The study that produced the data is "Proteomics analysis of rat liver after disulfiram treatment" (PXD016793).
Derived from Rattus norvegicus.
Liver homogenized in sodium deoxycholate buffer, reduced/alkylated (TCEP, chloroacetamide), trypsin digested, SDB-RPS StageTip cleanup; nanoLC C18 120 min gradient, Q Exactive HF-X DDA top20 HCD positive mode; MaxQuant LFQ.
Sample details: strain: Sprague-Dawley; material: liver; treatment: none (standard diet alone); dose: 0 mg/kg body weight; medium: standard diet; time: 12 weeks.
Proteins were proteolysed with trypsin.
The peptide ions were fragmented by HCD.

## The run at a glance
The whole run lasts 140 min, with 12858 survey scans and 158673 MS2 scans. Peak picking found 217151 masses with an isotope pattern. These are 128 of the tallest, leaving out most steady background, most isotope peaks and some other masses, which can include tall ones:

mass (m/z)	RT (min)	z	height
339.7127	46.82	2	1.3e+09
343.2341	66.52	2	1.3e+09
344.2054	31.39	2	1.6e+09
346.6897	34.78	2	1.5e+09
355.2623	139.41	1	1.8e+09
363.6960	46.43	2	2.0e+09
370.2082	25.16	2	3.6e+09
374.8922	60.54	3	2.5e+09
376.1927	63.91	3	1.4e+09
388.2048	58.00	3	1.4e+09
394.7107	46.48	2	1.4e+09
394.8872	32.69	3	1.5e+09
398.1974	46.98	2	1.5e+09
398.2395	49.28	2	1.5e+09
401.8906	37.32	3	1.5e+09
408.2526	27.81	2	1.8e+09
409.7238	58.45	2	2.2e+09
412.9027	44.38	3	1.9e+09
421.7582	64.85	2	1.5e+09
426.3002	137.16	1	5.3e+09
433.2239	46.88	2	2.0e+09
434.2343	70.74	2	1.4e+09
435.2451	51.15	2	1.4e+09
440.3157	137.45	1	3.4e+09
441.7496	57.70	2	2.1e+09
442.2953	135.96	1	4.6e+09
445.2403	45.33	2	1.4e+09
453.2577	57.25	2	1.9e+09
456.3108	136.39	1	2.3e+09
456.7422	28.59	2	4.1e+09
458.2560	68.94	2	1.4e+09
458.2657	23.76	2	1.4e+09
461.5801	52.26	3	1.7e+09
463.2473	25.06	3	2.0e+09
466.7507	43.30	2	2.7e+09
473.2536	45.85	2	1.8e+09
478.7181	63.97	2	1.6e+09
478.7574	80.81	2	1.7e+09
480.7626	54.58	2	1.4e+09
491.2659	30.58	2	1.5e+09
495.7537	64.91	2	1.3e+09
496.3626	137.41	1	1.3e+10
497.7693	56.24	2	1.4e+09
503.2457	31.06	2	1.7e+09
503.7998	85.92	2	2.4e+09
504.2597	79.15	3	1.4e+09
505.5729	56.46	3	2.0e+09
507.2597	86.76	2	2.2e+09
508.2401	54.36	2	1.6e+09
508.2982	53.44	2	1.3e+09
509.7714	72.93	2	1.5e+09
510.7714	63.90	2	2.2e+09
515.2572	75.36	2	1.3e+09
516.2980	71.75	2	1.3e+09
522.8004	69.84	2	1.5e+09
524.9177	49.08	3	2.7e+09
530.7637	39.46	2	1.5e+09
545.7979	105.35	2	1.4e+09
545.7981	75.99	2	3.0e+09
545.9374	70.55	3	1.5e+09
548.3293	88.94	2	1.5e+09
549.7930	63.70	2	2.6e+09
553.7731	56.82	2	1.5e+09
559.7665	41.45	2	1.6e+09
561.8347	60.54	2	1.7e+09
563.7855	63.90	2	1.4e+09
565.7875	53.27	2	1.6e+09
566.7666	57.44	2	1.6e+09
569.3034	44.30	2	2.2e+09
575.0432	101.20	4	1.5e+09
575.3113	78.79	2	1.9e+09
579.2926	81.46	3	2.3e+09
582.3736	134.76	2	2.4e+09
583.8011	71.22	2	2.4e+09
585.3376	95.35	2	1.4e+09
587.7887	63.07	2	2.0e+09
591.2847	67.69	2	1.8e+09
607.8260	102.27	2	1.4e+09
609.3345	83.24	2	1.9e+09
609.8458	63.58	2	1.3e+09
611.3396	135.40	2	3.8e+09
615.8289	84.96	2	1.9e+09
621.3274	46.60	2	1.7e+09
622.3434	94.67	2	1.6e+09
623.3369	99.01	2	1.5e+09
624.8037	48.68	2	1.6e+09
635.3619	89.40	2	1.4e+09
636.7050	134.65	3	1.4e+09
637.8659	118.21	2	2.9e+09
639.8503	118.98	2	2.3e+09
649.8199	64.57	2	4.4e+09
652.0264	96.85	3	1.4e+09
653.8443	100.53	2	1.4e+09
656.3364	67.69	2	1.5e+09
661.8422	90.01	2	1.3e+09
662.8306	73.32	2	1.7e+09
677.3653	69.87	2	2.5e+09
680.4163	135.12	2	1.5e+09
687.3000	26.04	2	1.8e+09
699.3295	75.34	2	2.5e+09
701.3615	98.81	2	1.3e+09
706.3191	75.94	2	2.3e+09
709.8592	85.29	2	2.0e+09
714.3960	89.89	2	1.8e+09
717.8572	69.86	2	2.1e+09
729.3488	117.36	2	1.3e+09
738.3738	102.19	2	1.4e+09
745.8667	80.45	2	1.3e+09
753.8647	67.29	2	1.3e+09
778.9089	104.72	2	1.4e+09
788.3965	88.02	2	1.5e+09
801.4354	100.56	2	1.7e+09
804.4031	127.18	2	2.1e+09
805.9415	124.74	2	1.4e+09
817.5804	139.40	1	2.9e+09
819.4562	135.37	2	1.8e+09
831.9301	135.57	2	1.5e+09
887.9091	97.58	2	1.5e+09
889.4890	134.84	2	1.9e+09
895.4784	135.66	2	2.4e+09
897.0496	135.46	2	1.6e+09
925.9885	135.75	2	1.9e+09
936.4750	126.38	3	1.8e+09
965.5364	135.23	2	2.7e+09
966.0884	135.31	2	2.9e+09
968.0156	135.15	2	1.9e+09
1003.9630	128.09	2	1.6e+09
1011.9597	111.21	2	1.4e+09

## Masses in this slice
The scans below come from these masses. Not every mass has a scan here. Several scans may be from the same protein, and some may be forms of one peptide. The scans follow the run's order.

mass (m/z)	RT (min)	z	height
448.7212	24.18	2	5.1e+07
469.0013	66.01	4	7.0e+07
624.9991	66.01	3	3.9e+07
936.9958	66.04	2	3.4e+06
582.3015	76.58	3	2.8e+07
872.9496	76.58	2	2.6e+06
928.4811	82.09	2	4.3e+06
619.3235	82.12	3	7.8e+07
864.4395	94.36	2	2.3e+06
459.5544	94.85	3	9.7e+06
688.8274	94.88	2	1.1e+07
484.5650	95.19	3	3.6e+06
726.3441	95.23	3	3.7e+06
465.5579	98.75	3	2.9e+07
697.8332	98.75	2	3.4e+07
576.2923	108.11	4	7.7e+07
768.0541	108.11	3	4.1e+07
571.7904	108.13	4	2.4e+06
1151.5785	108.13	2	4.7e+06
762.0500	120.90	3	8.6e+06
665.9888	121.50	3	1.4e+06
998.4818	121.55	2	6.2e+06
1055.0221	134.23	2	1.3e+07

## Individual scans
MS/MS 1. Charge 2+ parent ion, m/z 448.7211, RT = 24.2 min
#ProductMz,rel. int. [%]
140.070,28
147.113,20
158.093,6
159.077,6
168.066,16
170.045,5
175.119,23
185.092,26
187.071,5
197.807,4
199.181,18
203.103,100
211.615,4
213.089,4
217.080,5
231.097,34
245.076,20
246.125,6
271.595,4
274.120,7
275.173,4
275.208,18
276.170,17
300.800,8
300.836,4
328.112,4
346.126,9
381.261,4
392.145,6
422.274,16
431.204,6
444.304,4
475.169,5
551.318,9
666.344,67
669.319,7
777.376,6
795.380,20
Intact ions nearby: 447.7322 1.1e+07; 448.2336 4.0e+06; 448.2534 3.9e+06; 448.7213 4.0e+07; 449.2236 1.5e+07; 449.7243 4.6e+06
Candidate sequences:
- TEDEFKK (99%)
Peak annotations: 147.11 [y1]; 275.21 [y2]; 422.27 [y3]; 551.32 [y4]; 666.34 [y5]; 795.38 [y6]; 231.10 [b2]; 346.13 [b3]; 475.17 [b4]; 777.38 [y6-H2O]; 213.09 [b2-H2O]; 328.11 [b3-H2O]; 203.10 [a2]; 217.08 [internal ED-CO]; 245.08 [internal ED]; 276.17 [internal FK]; 392.15 [internal DEF]

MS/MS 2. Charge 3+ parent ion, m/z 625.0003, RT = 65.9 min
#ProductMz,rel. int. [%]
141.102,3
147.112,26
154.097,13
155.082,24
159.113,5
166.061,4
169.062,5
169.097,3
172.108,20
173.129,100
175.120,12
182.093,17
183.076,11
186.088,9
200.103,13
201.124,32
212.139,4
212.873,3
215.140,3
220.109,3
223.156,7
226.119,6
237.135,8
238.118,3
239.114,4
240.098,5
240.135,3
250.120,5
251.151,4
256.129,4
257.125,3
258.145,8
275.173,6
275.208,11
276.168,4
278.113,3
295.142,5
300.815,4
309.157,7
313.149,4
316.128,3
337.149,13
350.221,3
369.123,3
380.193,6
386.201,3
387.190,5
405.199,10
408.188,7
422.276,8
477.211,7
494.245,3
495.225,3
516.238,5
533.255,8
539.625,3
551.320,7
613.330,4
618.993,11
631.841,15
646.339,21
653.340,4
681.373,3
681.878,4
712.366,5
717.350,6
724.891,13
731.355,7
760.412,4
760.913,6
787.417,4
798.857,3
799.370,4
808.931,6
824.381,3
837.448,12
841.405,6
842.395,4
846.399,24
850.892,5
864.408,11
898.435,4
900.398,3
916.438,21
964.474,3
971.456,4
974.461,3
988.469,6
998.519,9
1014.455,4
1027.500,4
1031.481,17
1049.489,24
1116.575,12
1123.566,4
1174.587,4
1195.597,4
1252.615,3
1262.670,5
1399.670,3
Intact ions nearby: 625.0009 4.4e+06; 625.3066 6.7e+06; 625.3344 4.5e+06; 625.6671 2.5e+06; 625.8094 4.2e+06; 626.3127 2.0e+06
Relative to scan 1, this peptide measures about 976.55 Da heavier. Shared peaks include that scan's y1, y2, y3 and y4.
Candidate sequences:
- QAGPASVPLRTEDEFKK (99%)
Peak annotations: 147.11 [y1]; 275.21 [y2]; 422.28 [y3]; 551.32 [y4]; 1262.67 [y10]; 631.84 [y10++]; 681.37 [y11++]; 724.89 [y12++]; 760.41 [y13++]; 808.93 [y14++]; 539.63 [y14+++]; 837.45 [y15++]; 200.10 [b2]; 257.13 [b3]; 182.09 [b2-H2O]; 183.08 [b2-NH3]; 239.11 [b3-H2O]; 240.10 [b3-NH3]; 337.15 [b4-NH3]; 408.19 [b5-NH3]; 495.23 [b6-NH3]; 717.35 [b14-H2O++]; 172.11 [a2]; 618.99 [prec-H2O+++]; 226.12 [internal AGP]; 238.12 [internal PAS-H2O]; 240.14 [internal ASV-H2O]; 256.13 [internal PAS]; 258.15 [internal ASV]; 313.15 [internal GPAS]; 712.37 [internal PLRTED]; 681.88 [y11++ isotope]; 760.91 [y13++ isotope]

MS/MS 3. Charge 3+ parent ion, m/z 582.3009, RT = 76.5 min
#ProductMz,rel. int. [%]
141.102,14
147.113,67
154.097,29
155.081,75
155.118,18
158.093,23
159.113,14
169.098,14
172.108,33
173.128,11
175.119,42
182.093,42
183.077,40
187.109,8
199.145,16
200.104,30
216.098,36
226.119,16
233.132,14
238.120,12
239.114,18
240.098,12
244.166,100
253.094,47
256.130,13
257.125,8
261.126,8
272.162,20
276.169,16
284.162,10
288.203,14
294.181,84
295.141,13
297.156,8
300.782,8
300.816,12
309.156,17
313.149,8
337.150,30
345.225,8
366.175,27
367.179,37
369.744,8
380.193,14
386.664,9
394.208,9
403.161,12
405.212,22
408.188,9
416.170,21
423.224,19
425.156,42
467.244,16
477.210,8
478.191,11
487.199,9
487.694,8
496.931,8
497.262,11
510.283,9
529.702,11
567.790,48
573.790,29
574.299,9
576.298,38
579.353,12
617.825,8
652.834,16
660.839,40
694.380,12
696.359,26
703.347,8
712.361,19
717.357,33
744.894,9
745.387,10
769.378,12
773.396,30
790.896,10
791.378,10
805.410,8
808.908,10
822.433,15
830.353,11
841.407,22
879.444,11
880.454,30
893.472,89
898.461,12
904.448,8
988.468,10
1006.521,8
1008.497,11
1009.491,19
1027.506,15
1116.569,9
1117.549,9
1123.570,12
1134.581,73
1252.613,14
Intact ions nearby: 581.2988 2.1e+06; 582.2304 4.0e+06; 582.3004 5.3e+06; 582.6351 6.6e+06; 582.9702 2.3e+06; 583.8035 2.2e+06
Compared with scan 2, the neutral mass is about 128.10 Da lighter. The peaks in common include that scan's b2, b3 and y1. Moved by the same mass, divided by the ion's charge: that scan's y3 to 294.18 (y2 here), y4 to 423.22 (y3 here), y10 to 1134.58 (y9 here), y10++ to 567.79 (y9++ here), y12++ to 660.84 (y11++ here).
Candidate sequences:
- QAGPASVPLRTEDEFK (99%)
Peak annotations: 147.11 [y1]; 294.18 [y2]; 423.22 [y3]; 1134.58 [y9]; 567.79 [y9++]; 660.84 [y11++]; 696.36 [y12++]; 744.89 [y13++]; 496.93 [y13+++]; 773.40 [y14++]; 808.91 [y15++]; 200.10 [b2]; 257.13 [b3]; 276.17 [y2-H2O]; 405.21 [y3-H2O]; 1116.57 [y9-H2O]; 1117.55 [y9-NH3]; 182.09 [b2-H2O]; 183.08 [b2-NH3]; 239.11 [b3-H2O]; 240.10 [b3-NH3]; 337.15 [b4-NH3]; 408.19 [b5-NH3]; 652.83 [b13-H2O++]; 717.36 [b14-H2O++]; 790.90 [b15-H2O++]; 791.38 [b15-NH3++]; 172.11 [a2]; 576.30 [prec-H2O+++]; 226.12 [internal AGP]; 238.12 [internal PAS-H2O]; 256.13 [internal PAS]; 284.16 [internal SVP]; 297.16 [internal AGPA]; 313.15 [internal GPAS]; 712.36 [internal PLRTED]; 497.26 [y13+++ isotope]

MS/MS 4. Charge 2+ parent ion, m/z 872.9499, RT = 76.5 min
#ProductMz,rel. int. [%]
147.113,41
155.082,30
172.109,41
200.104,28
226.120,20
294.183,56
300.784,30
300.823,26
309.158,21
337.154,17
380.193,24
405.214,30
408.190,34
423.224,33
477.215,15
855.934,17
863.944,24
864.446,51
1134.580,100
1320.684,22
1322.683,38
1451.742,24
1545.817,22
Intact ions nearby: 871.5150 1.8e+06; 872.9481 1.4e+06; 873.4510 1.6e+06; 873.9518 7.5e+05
The same neutral mass as scan 3, at another charge and at about the same time. The peaks in common include scan 3's b2, y1, y2, y3 and y9.
Candidate sequences:
- QAGPASVPLRTEDEFK (90%)
Peak annotations: 147.11 [y1]; 294.18 [y2]; 423.22 [y3]; 1134.58 [y9]; 1320.68 [y11]; 1545.82 [y14]; 200.10 [b2]; 1322.68 [b13]; 405.21 [y3-H2O]; 337.15 [b4-NH3]; 408.19 [b5-NH3]; 172.11 [a2]; 863.94 [prec-H2O++]; 864.45 [prec-NH3++]; 155.08 [internal GP]; 226.12 [internal AGP]

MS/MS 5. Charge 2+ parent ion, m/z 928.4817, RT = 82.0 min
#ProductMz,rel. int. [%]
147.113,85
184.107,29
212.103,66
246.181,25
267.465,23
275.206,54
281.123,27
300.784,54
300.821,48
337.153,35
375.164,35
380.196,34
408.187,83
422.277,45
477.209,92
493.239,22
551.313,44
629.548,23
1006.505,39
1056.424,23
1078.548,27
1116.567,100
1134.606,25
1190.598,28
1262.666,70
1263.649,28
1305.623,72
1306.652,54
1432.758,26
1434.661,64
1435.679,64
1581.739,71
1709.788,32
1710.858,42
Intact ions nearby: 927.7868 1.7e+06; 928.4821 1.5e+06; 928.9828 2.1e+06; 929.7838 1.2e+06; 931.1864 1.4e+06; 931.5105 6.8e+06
Relative to scan 2, this peptide measures about 17.03 Da lighter. Recurring here: scan 2's y1, y2, y3, y4 and y10.
Candidate sequences:
- (pyro)-QAGPASVPLRTEDEFKK (99%)
Peak annotations: 147.11 [y1]; 275.21 [y2]; 422.28 [y3]; 551.31 [y4]; 1262.67 [y10]; 337.15 [b4]; 408.19 [b5]; 1190.60 [b12]; 1305.62 [b13]; 1434.66 [b14]; 1581.74 [b15]; 477.21 [b6-H2O]; 212.10 [a3]

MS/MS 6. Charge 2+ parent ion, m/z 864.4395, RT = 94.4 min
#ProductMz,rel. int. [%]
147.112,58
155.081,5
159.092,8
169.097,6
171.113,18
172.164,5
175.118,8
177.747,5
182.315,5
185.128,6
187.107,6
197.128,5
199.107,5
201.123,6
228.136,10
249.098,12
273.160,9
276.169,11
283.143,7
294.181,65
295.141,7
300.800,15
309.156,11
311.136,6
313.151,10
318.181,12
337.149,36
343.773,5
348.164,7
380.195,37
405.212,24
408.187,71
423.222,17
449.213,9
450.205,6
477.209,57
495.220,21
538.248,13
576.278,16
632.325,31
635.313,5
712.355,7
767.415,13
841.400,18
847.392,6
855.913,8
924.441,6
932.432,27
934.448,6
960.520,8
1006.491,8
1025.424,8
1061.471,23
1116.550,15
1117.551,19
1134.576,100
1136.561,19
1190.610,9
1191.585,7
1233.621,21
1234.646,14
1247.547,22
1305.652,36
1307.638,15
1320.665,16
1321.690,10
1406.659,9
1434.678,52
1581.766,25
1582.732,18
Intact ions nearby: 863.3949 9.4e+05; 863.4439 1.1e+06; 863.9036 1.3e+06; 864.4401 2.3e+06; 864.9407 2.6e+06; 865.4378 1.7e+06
Against scan 3, the neutral mass is about 17.02 Da lighter. Recurring here: that scan's y1, y2, y3 and y9.
Candidate sequences:
- (pyro)-QAGPASVPLRTEDEFK (90%)
Peak annotations: 147.11 [y1]; 294.18 [y2]; 423.22 [y3]; 538.25 [y4]; 924.44 [y7]; 1134.58 [y9]; 1320.67 [y11]; 337.15 [b4]; 408.19 [b5]; 495.22 [b6]; 960.52 [b10]; 1190.61 [b12]; 1305.65 [b13]; 1434.68 [b14]; 1581.77 [b15]; 276.17 [y2-H2O]; 405.21 [y3-H2O]; 1116.55 [y9-H2O]; 1117.55 [y9-NH3]; 477.21 [b6-H2O]; 576.28 [b7-H2O]; 155.08 [a2]; 309.16 [a4]; 855.91 [prec-NH3++]; 169.10 [internal PA]; 187.11 [internal SV]; 197.13 [internal VP]; 313.15 [internal GPAS]; 712.36 [internal PLRTED]

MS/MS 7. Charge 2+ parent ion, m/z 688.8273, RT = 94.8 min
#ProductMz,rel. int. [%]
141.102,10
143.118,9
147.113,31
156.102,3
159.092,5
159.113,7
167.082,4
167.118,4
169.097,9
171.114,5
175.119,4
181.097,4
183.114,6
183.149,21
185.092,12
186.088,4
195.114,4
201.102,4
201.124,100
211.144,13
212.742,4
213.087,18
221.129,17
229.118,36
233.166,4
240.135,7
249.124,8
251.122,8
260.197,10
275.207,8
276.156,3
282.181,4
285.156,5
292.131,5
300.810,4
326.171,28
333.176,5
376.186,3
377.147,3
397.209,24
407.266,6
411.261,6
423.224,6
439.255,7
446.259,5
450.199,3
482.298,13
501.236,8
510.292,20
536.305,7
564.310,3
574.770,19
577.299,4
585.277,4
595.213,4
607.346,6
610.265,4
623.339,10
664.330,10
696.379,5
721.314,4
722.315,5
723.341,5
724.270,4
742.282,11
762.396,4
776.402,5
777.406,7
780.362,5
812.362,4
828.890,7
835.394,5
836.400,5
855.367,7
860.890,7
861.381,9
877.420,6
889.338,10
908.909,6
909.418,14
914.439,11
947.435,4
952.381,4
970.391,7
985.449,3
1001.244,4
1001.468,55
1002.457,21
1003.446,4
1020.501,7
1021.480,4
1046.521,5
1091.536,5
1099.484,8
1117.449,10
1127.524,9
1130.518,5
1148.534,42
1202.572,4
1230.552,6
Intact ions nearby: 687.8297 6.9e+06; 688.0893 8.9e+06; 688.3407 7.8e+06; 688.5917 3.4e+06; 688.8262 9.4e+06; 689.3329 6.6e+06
Candidate sequences:
- DLFSD(-h2o)GHSEFLK (85%)
- none of these (15%)
Peak annotations: 147.11 [y1]; 260.20 [y2]; 407.27 [y3]; 536.31 [y4]; 623.34 [y5]; 914.44 [y8]; 1001.47 [y9]; 501.24 [y9++]; 1148.53 [y10]; 574.77 [y10++]; 229.12 [b2]; 376.19 [b3]; 970.39 [b9]; 1117.45 [b10]; 1230.55 [b11]; 1130.52 [y10-H2O]; 952.38 [b9-H2O]; 201.12 [a2]

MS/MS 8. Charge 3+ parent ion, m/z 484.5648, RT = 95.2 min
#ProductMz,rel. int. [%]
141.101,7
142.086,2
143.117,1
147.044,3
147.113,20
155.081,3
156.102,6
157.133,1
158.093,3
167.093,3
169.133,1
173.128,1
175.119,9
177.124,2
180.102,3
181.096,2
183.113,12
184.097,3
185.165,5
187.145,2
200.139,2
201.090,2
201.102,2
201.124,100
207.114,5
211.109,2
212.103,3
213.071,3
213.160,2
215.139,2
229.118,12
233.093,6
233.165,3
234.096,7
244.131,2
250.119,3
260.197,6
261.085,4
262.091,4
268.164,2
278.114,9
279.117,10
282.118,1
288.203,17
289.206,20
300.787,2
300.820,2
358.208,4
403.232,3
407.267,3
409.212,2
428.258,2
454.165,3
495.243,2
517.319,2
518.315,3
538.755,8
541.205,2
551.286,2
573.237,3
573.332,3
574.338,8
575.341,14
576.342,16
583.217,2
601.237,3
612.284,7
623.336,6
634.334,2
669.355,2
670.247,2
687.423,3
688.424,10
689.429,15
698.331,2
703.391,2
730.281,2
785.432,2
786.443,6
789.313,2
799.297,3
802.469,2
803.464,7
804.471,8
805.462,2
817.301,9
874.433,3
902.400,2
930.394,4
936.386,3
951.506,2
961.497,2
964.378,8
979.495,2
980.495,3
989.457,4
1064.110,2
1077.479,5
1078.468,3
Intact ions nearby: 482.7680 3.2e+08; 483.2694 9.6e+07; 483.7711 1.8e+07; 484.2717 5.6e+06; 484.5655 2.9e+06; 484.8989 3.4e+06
Relative to scan 7, this peptide measures about 75.03 Da heavier. The peaks in common include scan 7's b2, y1, y2, y3 and y5. Moved by the same mass, divided by the ion's charge: scan 7's y8 to 989.46, y9++ to 538.76, y10++ to 612.28.
Candidate sequences:
- DLFSDGH(cam)SEFLK (75%)
- none of these (25%)
Peak annotations: 147.11 [y1]; 260.20 [y2]; 407.27 [y3]; 623.34 [y5]; 409.21 [y6++]; 874.43 [y7]; 989.46 [y8]; 495.24 [y8++]; 538.76 [y9++]; 612.28 [y10++]; 229.12 [b2]; 211.11 [b2-H2O]; 201.12 [a2]; 454.17 [internal SDGH(cam)]

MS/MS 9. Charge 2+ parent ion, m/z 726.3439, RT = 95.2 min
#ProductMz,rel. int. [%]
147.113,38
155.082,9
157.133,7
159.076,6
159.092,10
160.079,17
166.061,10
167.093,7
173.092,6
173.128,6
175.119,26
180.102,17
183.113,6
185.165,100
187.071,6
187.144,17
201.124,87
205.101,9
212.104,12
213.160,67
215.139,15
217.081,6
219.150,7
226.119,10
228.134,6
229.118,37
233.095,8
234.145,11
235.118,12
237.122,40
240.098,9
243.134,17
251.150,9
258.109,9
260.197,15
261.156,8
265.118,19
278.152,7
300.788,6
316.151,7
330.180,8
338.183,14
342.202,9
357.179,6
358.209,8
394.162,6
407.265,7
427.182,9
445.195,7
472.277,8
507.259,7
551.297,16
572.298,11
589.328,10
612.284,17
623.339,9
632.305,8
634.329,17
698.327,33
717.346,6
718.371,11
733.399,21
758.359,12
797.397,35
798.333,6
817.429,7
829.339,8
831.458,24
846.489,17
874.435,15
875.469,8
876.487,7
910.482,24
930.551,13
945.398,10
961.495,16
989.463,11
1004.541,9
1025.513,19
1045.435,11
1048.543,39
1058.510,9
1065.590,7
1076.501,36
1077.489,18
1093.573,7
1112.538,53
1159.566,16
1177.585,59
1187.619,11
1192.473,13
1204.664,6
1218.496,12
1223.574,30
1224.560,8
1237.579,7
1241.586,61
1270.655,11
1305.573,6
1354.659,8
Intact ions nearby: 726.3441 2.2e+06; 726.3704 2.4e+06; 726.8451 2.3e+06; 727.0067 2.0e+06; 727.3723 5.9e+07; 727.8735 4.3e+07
Against scan 7, this peptide measures about 75.03 Da heavier. Shared peaks include that scan's b2, y1, y2, y3 and y5. Shifted by that mass: that scan's b9 to 1045.44, b10 to 1192.47, b11 to 1305.57, y8 to 989.46, y9 to 1076.50.
Candidate sequences:
- DLFSDGH(cam)SEFLK (75%)
- none of these (25%)
Peak annotations: 147.11 [y1]; 260.20 [y2]; 407.27 [y3]; 623.34 [y5]; 817.43 [y6]; 874.44 [y7]; 989.46 [y8]; 1076.50 [y9]; 1223.57 [y10]; 612.28 [y10++]; 229.12 [b2]; 829.34 [b7]; 1045.44 [b9]; 1192.47 [b10]; 1305.57 [b11]; 1058.51 [y9-H2O]; 201.12 [a2]; 717.35 [prec-H2O++]

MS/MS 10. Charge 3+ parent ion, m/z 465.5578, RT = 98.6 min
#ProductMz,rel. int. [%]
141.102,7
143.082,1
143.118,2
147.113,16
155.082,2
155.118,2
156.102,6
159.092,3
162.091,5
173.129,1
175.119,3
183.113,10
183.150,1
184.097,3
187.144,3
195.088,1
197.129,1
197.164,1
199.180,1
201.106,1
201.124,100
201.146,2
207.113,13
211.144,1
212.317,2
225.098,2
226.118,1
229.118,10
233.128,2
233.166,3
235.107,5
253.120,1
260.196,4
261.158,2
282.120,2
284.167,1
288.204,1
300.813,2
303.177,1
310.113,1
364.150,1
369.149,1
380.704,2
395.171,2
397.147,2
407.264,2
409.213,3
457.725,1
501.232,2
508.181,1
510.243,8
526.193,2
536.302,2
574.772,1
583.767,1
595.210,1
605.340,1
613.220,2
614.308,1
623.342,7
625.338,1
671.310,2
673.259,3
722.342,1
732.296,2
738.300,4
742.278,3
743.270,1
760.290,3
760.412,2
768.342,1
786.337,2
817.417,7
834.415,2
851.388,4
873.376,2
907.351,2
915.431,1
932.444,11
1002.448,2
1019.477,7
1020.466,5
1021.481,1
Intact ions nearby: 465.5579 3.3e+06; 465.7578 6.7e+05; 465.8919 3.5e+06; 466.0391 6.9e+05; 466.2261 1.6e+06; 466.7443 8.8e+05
Relative to scan 7, the neutral mass is about 18.01 Da heavier. The peaks in common include that scan's b2, y1, y2, y3, y4 and y5. Moved by the same mass, divided by the ion's charge: that scan's y8 to 932.44, y9 to 1019.48, y9++ to 510.24.
Candidate sequences:
- DLFSDGHSEFLK (99%)
Peak annotations: 147.11 [y1]; 260.20 [y2]; 407.26 [y3]; 536.30 [y4]; 623.34 [y5]; 380.70 [y6++]; 817.42 [y7]; 409.21 [y7++]; 932.44 [y8]; 1019.48 [y9]; 510.24 [y9++]; 229.12 [b2]; 457.73 [y8-H2O++]; 1002.45 [y9-NH3]; 501.23 [y9-H2O++]; 574.77 [y10-H2O++]; 201.12 [a2]; 195.09 [internal GH]; 207.11 [internal FS-CO]; 225.10 [internal HS]; 233.17 [internal LF-CO]; 235.11 [internal FS]; 261.16 [internal LF]; 282.12 [internal GHS]; 310.11 [internal DGH]; 364.15 [internal SEF]; 397.15 [internal SDGH]

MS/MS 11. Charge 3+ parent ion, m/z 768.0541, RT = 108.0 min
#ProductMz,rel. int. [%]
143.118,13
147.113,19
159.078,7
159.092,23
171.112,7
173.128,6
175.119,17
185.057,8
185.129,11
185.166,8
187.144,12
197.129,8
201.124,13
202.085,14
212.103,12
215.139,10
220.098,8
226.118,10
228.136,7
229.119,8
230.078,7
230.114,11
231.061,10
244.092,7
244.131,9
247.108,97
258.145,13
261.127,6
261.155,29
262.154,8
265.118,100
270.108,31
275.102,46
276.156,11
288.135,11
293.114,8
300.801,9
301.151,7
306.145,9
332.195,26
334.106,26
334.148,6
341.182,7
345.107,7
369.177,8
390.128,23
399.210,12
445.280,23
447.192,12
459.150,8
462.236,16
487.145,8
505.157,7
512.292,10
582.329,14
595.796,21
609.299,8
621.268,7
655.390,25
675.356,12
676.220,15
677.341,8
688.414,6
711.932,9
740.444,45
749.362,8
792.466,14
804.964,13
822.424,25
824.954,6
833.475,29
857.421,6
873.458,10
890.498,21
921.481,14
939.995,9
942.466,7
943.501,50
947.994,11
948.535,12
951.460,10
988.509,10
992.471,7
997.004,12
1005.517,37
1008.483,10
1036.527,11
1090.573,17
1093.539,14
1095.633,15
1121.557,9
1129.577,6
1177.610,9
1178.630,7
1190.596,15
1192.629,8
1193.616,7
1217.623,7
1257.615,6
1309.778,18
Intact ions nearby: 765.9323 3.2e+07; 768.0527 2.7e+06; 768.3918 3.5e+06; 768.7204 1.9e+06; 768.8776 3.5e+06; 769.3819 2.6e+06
Candidate sequences:
- EYDDNGEGITIFRPLHLANK (99%)
Peak annotations: 147.11 [y1]; 261.16 [y2]; 332.20 [y3]; 445.28 [y4]; 582.33 [y5]; 792.47 [y7]; 1095.63 [y9]; 1309.78 [y11]; 655.39 [y11++]; 711.93 [y12++]; 740.44 [y13++]; 804.96 [y14++]; 833.48 [y15++]; 890.50 [y16++]; 1005.52 [y18++]; 293.11 [b2]; 244.13 [y2-NH3]; 824.95 [y15-NH3++]; 997.00 [y18-NH3++]; 275.10 [b2-H2O]; 390.13 [b3-H2O]; 505.16 [b4-H2O]; 676.22 [b6-H2O]; 265.12 [a2]; 244.09 [internal GEG]; 345.11 [internal DDN]

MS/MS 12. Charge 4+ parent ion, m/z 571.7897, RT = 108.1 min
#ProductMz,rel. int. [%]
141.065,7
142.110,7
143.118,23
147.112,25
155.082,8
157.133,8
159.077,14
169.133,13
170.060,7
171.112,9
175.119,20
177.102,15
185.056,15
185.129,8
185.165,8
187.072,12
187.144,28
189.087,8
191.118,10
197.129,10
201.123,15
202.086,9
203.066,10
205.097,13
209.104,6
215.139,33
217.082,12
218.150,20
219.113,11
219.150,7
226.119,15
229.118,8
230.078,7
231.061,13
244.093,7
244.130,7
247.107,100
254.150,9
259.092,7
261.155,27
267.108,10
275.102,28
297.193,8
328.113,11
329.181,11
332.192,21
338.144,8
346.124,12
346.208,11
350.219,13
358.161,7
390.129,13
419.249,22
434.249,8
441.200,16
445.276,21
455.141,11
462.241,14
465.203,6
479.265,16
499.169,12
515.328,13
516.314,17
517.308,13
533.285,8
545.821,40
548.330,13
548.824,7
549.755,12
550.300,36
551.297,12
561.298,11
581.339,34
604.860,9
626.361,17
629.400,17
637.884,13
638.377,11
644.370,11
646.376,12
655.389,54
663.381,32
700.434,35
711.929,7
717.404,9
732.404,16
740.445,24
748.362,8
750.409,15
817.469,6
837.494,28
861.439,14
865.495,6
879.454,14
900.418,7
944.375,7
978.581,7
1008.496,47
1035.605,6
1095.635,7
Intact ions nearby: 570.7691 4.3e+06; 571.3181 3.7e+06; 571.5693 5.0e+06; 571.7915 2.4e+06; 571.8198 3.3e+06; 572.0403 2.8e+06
Relative to scan 11, this peptide measures about 18.01 Da lighter. The peaks in common include that scan's y1, y2, y3, y4, y9, y11++, y12++ and y13++. Shifted by that mass: scan 11's b2 to 275.10.
Candidate sequences:
- (pyro)-EYDDNGEGITIFRPLHLANK (65%)
- none of these (35%)
Peak annotations: 147.11 [y1]; 261.16 [y2]; 332.19 [y3]; 445.28 [y4]; 1095.64 [y9]; 604.86 [y10++]; 655.39 [y11++]; 711.93 [y12++]; 740.45 [y13++]; 275.10 [b2]; 390.13 [b3]; 244.13 [y2-NH3]; 247.11 [a2]; 244.09 [internal GEG]

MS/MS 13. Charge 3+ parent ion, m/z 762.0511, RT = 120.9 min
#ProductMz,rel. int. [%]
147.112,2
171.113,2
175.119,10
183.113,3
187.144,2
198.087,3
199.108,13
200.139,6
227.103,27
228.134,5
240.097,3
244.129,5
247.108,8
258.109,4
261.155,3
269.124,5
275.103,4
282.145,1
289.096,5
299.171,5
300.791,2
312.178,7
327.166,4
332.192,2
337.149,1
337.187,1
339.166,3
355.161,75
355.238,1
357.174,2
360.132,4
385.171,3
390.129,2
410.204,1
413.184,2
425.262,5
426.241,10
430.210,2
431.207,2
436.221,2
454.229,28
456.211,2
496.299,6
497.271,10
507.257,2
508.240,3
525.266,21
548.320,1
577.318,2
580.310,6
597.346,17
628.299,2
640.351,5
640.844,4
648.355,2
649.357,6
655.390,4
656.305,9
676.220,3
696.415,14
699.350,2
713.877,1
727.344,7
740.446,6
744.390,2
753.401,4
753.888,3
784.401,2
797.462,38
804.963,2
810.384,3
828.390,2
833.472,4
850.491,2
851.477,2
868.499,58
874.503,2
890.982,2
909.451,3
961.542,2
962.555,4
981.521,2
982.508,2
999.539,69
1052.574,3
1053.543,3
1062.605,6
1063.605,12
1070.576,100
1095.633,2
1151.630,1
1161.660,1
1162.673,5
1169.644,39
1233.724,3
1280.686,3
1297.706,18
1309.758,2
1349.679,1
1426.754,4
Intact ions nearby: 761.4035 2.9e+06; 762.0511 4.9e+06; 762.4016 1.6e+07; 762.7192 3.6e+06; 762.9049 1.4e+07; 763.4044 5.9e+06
Candidate sequences:
- (pyro)-EYDDNGEGITIFRPLHLANK (35%)
- none of these (65%)
Peak annotations: 147.11 [y1]; 261.16 [y2]; 332.19 [y3]; 1095.63 [y9]; 548.32 [y9++]; 1309.76 [y11]; 655.39 [y11++]; 740.45 [y13++]; 804.96 [y14++]; 833.47 [y15++]; 275.10 [b2]; 390.13 [b3]; 676.22 [b6]; 244.13 [y2-NH3]; 247.11 [a2]

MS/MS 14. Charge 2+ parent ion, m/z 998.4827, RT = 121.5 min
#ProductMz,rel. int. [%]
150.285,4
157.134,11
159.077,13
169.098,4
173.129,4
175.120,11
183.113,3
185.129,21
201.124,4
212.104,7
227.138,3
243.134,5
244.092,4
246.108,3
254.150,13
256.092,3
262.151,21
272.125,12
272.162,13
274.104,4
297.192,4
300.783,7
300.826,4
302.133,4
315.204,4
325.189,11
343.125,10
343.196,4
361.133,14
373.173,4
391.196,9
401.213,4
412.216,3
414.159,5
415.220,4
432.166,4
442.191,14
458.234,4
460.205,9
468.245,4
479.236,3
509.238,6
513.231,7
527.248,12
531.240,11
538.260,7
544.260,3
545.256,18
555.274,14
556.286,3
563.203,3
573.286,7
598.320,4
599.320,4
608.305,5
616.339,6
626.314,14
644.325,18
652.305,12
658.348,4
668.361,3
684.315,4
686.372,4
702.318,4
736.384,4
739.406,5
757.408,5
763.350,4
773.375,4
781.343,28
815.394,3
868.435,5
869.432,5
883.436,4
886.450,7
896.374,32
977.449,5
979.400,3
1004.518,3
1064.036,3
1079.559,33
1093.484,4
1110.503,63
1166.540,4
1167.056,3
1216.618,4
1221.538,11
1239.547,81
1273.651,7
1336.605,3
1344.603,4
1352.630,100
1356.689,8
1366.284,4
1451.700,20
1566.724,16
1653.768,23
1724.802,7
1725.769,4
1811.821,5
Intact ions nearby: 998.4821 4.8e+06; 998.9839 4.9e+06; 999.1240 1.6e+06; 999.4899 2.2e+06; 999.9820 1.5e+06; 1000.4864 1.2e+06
Candidate sequences:
- LASASDVLELTDENFESR (99%)
Peak annotations: 175.12 [y1]; 262.15 [y2]; 391.20 [y3]; 538.26 [y4]; 652.31 [y5]; 781.34 [y6]; 896.37 [y7]; 1110.50 [y9]; 1239.55 [y10]; 1352.63 [y11]; 1451.70 [y12]; 1566.72 [y13]; 1653.77 [y14]; 1724.80 [y15]; 1811.82 [y16]; 185.13 [b2]; 272.16 [b3]; 343.20 [b4]; 545.26 [b6]; 644.33 [b7]; 757.41 [b8]; 886.45 [b9]; 979.40 [y8-H2O]; 1093.48 [y9-NH3]; 1221.54 [y10-H2O]; 254.15 [b3-H2O]; 325.19 [b4-H2O]; 412.22 [b5-H2O]; 527.25 [b6-H2O]; 626.31 [b7-H2O]; 739.41 [b8-H2O]; 868.44 [b9-H2O]; 157.13 [a2]; 315.20 [a4]; 159.08 [internal AS]; 243.13 [internal LE]; 244.09 [internal EN]; 246.11 [internal SAS]; 256.09 [internal ASD-H2O]; 274.10 [internal ASD]; 302.13 [internal SDV]; 361.13 [internal SASD]; 373.17 [internal ASDV]; 415.22 [internal SDVL]; 869.43 [b9-H2O isotope]

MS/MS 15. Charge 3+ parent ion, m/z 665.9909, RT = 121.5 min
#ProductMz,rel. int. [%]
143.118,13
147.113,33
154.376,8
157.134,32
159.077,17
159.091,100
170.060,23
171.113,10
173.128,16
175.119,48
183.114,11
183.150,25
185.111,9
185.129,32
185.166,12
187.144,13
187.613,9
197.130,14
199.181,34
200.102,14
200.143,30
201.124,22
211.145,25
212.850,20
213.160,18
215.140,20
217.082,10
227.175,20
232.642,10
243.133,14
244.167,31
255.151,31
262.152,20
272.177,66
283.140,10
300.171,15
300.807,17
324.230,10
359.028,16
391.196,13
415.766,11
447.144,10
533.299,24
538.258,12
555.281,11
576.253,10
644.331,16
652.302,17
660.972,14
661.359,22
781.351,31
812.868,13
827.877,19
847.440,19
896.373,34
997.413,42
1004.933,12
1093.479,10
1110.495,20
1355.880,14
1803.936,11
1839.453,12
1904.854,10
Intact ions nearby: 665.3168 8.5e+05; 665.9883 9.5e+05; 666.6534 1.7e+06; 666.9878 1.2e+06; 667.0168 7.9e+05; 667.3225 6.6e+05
The same neutral mass as scan 14, in a different charge state and at about the same time. The peaks in common include scan 14's y1, y2, y3, y4, y5, y6, y7 and y9.
Candidate sequences:
- LASASDVLELTDENFESR (99%)
Peak annotations: 175.12 [y1]; 262.15 [y2]; 391.20 [y3]; 538.26 [y4]; 652.30 [y5]; 781.35 [y6]; 896.37 [y7]; 997.41 [y8]; 1110.50 [y9]; 185.13 [b2]; 644.33 [b7]; 1093.48 [y9-NH3]; 157.13 [a2]; 244.17 [a3]

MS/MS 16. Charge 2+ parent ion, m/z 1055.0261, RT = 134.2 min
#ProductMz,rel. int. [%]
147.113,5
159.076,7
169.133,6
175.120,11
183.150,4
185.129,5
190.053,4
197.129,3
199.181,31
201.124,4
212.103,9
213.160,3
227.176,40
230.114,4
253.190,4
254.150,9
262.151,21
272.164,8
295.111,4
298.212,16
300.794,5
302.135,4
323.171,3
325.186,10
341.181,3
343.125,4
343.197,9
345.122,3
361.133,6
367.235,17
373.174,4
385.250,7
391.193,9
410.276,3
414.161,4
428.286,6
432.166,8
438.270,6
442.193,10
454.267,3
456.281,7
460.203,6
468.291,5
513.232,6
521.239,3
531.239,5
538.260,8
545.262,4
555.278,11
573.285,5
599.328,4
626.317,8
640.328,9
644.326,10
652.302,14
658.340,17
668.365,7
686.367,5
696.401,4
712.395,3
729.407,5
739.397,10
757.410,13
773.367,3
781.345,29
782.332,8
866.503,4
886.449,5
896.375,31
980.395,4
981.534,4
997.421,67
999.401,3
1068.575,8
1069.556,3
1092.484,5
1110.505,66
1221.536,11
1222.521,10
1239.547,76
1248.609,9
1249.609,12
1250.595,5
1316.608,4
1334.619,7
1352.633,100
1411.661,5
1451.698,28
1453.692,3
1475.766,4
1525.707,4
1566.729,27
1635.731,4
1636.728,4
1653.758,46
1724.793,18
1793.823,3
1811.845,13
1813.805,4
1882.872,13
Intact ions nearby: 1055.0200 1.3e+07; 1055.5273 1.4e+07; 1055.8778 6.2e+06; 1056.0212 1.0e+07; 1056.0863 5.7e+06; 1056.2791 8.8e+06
Relative to scan 15, this peptide measures about 113.09 Da heavier. Shared peaks include scan 15's y2, y3, y4, y5, y6, y7, y8 and y9. Shifted by that mass: that scan's b2 to 298.21 (b3 here), b7 to 757.41 (b8 here).
Candidate sequences:
- LLASASDVLELTDENFESR (99%)
Peak annotations: 175.12 [y1]; 262.15 [y2]; 391.19 [y3]; 538.26 [y4]; 652.30 [y5]; 781.35 [y6]; 896.38 [y7]; 997.42 [y8]; 1110.51 [y9]; 1239.55 [y10]; 1352.63 [y11]; 1451.70 [y12]; 1566.73 [y13]; 1653.76 [y14]; 1724.79 [y15]; 1811.85 [y16]; 1882.87 [y17]; 227.18 [b2]; 298.21 [b3]; 385.25 [b4]; 456.28 [b5]; 658.34 [b7]; 757.41 [b8]; 521.24 [y4-NH3]; 980.40 [y8-NH3]; 1092.48 [y9-H2O]; 1221.54 [y10-H2O]; 1222.52 [y10-NH3]; 1334.62 [y11-H2O]; 1635.73 [y14-H2O]; 1636.73 [y14-NH3]; 1793.82 [y16-H2O]; 367.24 [b4-H2O]; 438.27 [b5-H2O]; 640.33 [b7-H2O]; 739.40 [b8-H2O]; 981.53 [b10-H2O]; 199.18 [a2]; 428.29 [a5]; 159.08 [internal AS]; 185.13 [internal LA]; 212.10 [internal ASA-H2O]; 213.16 [internal VL]; 230.11 [internal ASA]; 302.14 [internal SDV]; 343.20 [internal LASA]; 361.13 [internal SASD]; 373.17 [internal ASDV]

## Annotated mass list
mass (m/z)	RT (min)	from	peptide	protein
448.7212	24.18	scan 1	TEDEFKK	Pdia3
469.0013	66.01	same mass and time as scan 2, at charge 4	QAGPASVPLRTEDEFKK	Pdia3
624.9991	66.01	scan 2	QAGPASVPLRTEDEFKK	Pdia3
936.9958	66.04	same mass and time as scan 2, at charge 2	QAGPASVPLRTEDEFKK	Pdia3
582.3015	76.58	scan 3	QAGPASVPLRTEDEFK	Pdia3
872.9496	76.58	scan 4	QAGPASVPLRTEDEFK	Pdia3
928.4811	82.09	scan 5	(pyro)-QAGPASVPLRTEDEFKK	Pdia3
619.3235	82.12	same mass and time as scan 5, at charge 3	(pyro)-QAGPASVPLRTEDEFKK	Pdia3
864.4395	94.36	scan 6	(pyro)-QAGPASVPLRTEDEFK	Pdia3
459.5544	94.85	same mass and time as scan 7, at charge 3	DLFSD(-h2o)GHSEFLK	Pdia3
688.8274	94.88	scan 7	DLFSD(-h2o)GHSEFLK	Pdia3
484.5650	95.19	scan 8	DLFSDGH(cam)SEFLK (uncertain)	Pdia3, if the peptide is right
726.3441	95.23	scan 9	DLFSDGH(cam)SEFLK (uncertain)	Pdia3, if the peptide is right
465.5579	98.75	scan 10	DLFSDGHSEFLK	Pdia3
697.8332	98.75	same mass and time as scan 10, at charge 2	DLFSDGHSEFLK	Pdia3
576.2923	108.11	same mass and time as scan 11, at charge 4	EYDDNGEGITIFRPLHLANK	Pdia3
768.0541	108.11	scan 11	EYDDNGEGITIFRPLHLANK	Pdia3
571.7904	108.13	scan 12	(pyro)-EYDDNGEGITIFRPLHLANK (uncertain)	Pdia3, if the peptide is right
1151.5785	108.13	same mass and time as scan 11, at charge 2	EYDDNGEGITIFRPLHLANK	Pdia3
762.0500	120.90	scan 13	(pyro)-EYDDNGEGITIFRPLHLANK (only a guess)	Pdia3, if the peptide is right
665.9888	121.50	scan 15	LASASDVLELTDENFESR	Pdia3
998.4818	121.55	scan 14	LASASDVLELTDENFESR	Pdia3
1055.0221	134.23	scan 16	LLASASDVLELTDENFESR	Pdia3

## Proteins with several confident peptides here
- Scans 1, 2, 3, 4, 5, 6, 7, 10, 11, 14, 15 and 16: 7 peptides of Protein disulfide-isomerase A3 (Pdia3, P11598). These scans cover residues 20-38, 131-147, 162-173 and 195-214 of its 505 residues. Scans 8, 9, 12 and 13 may belong here too.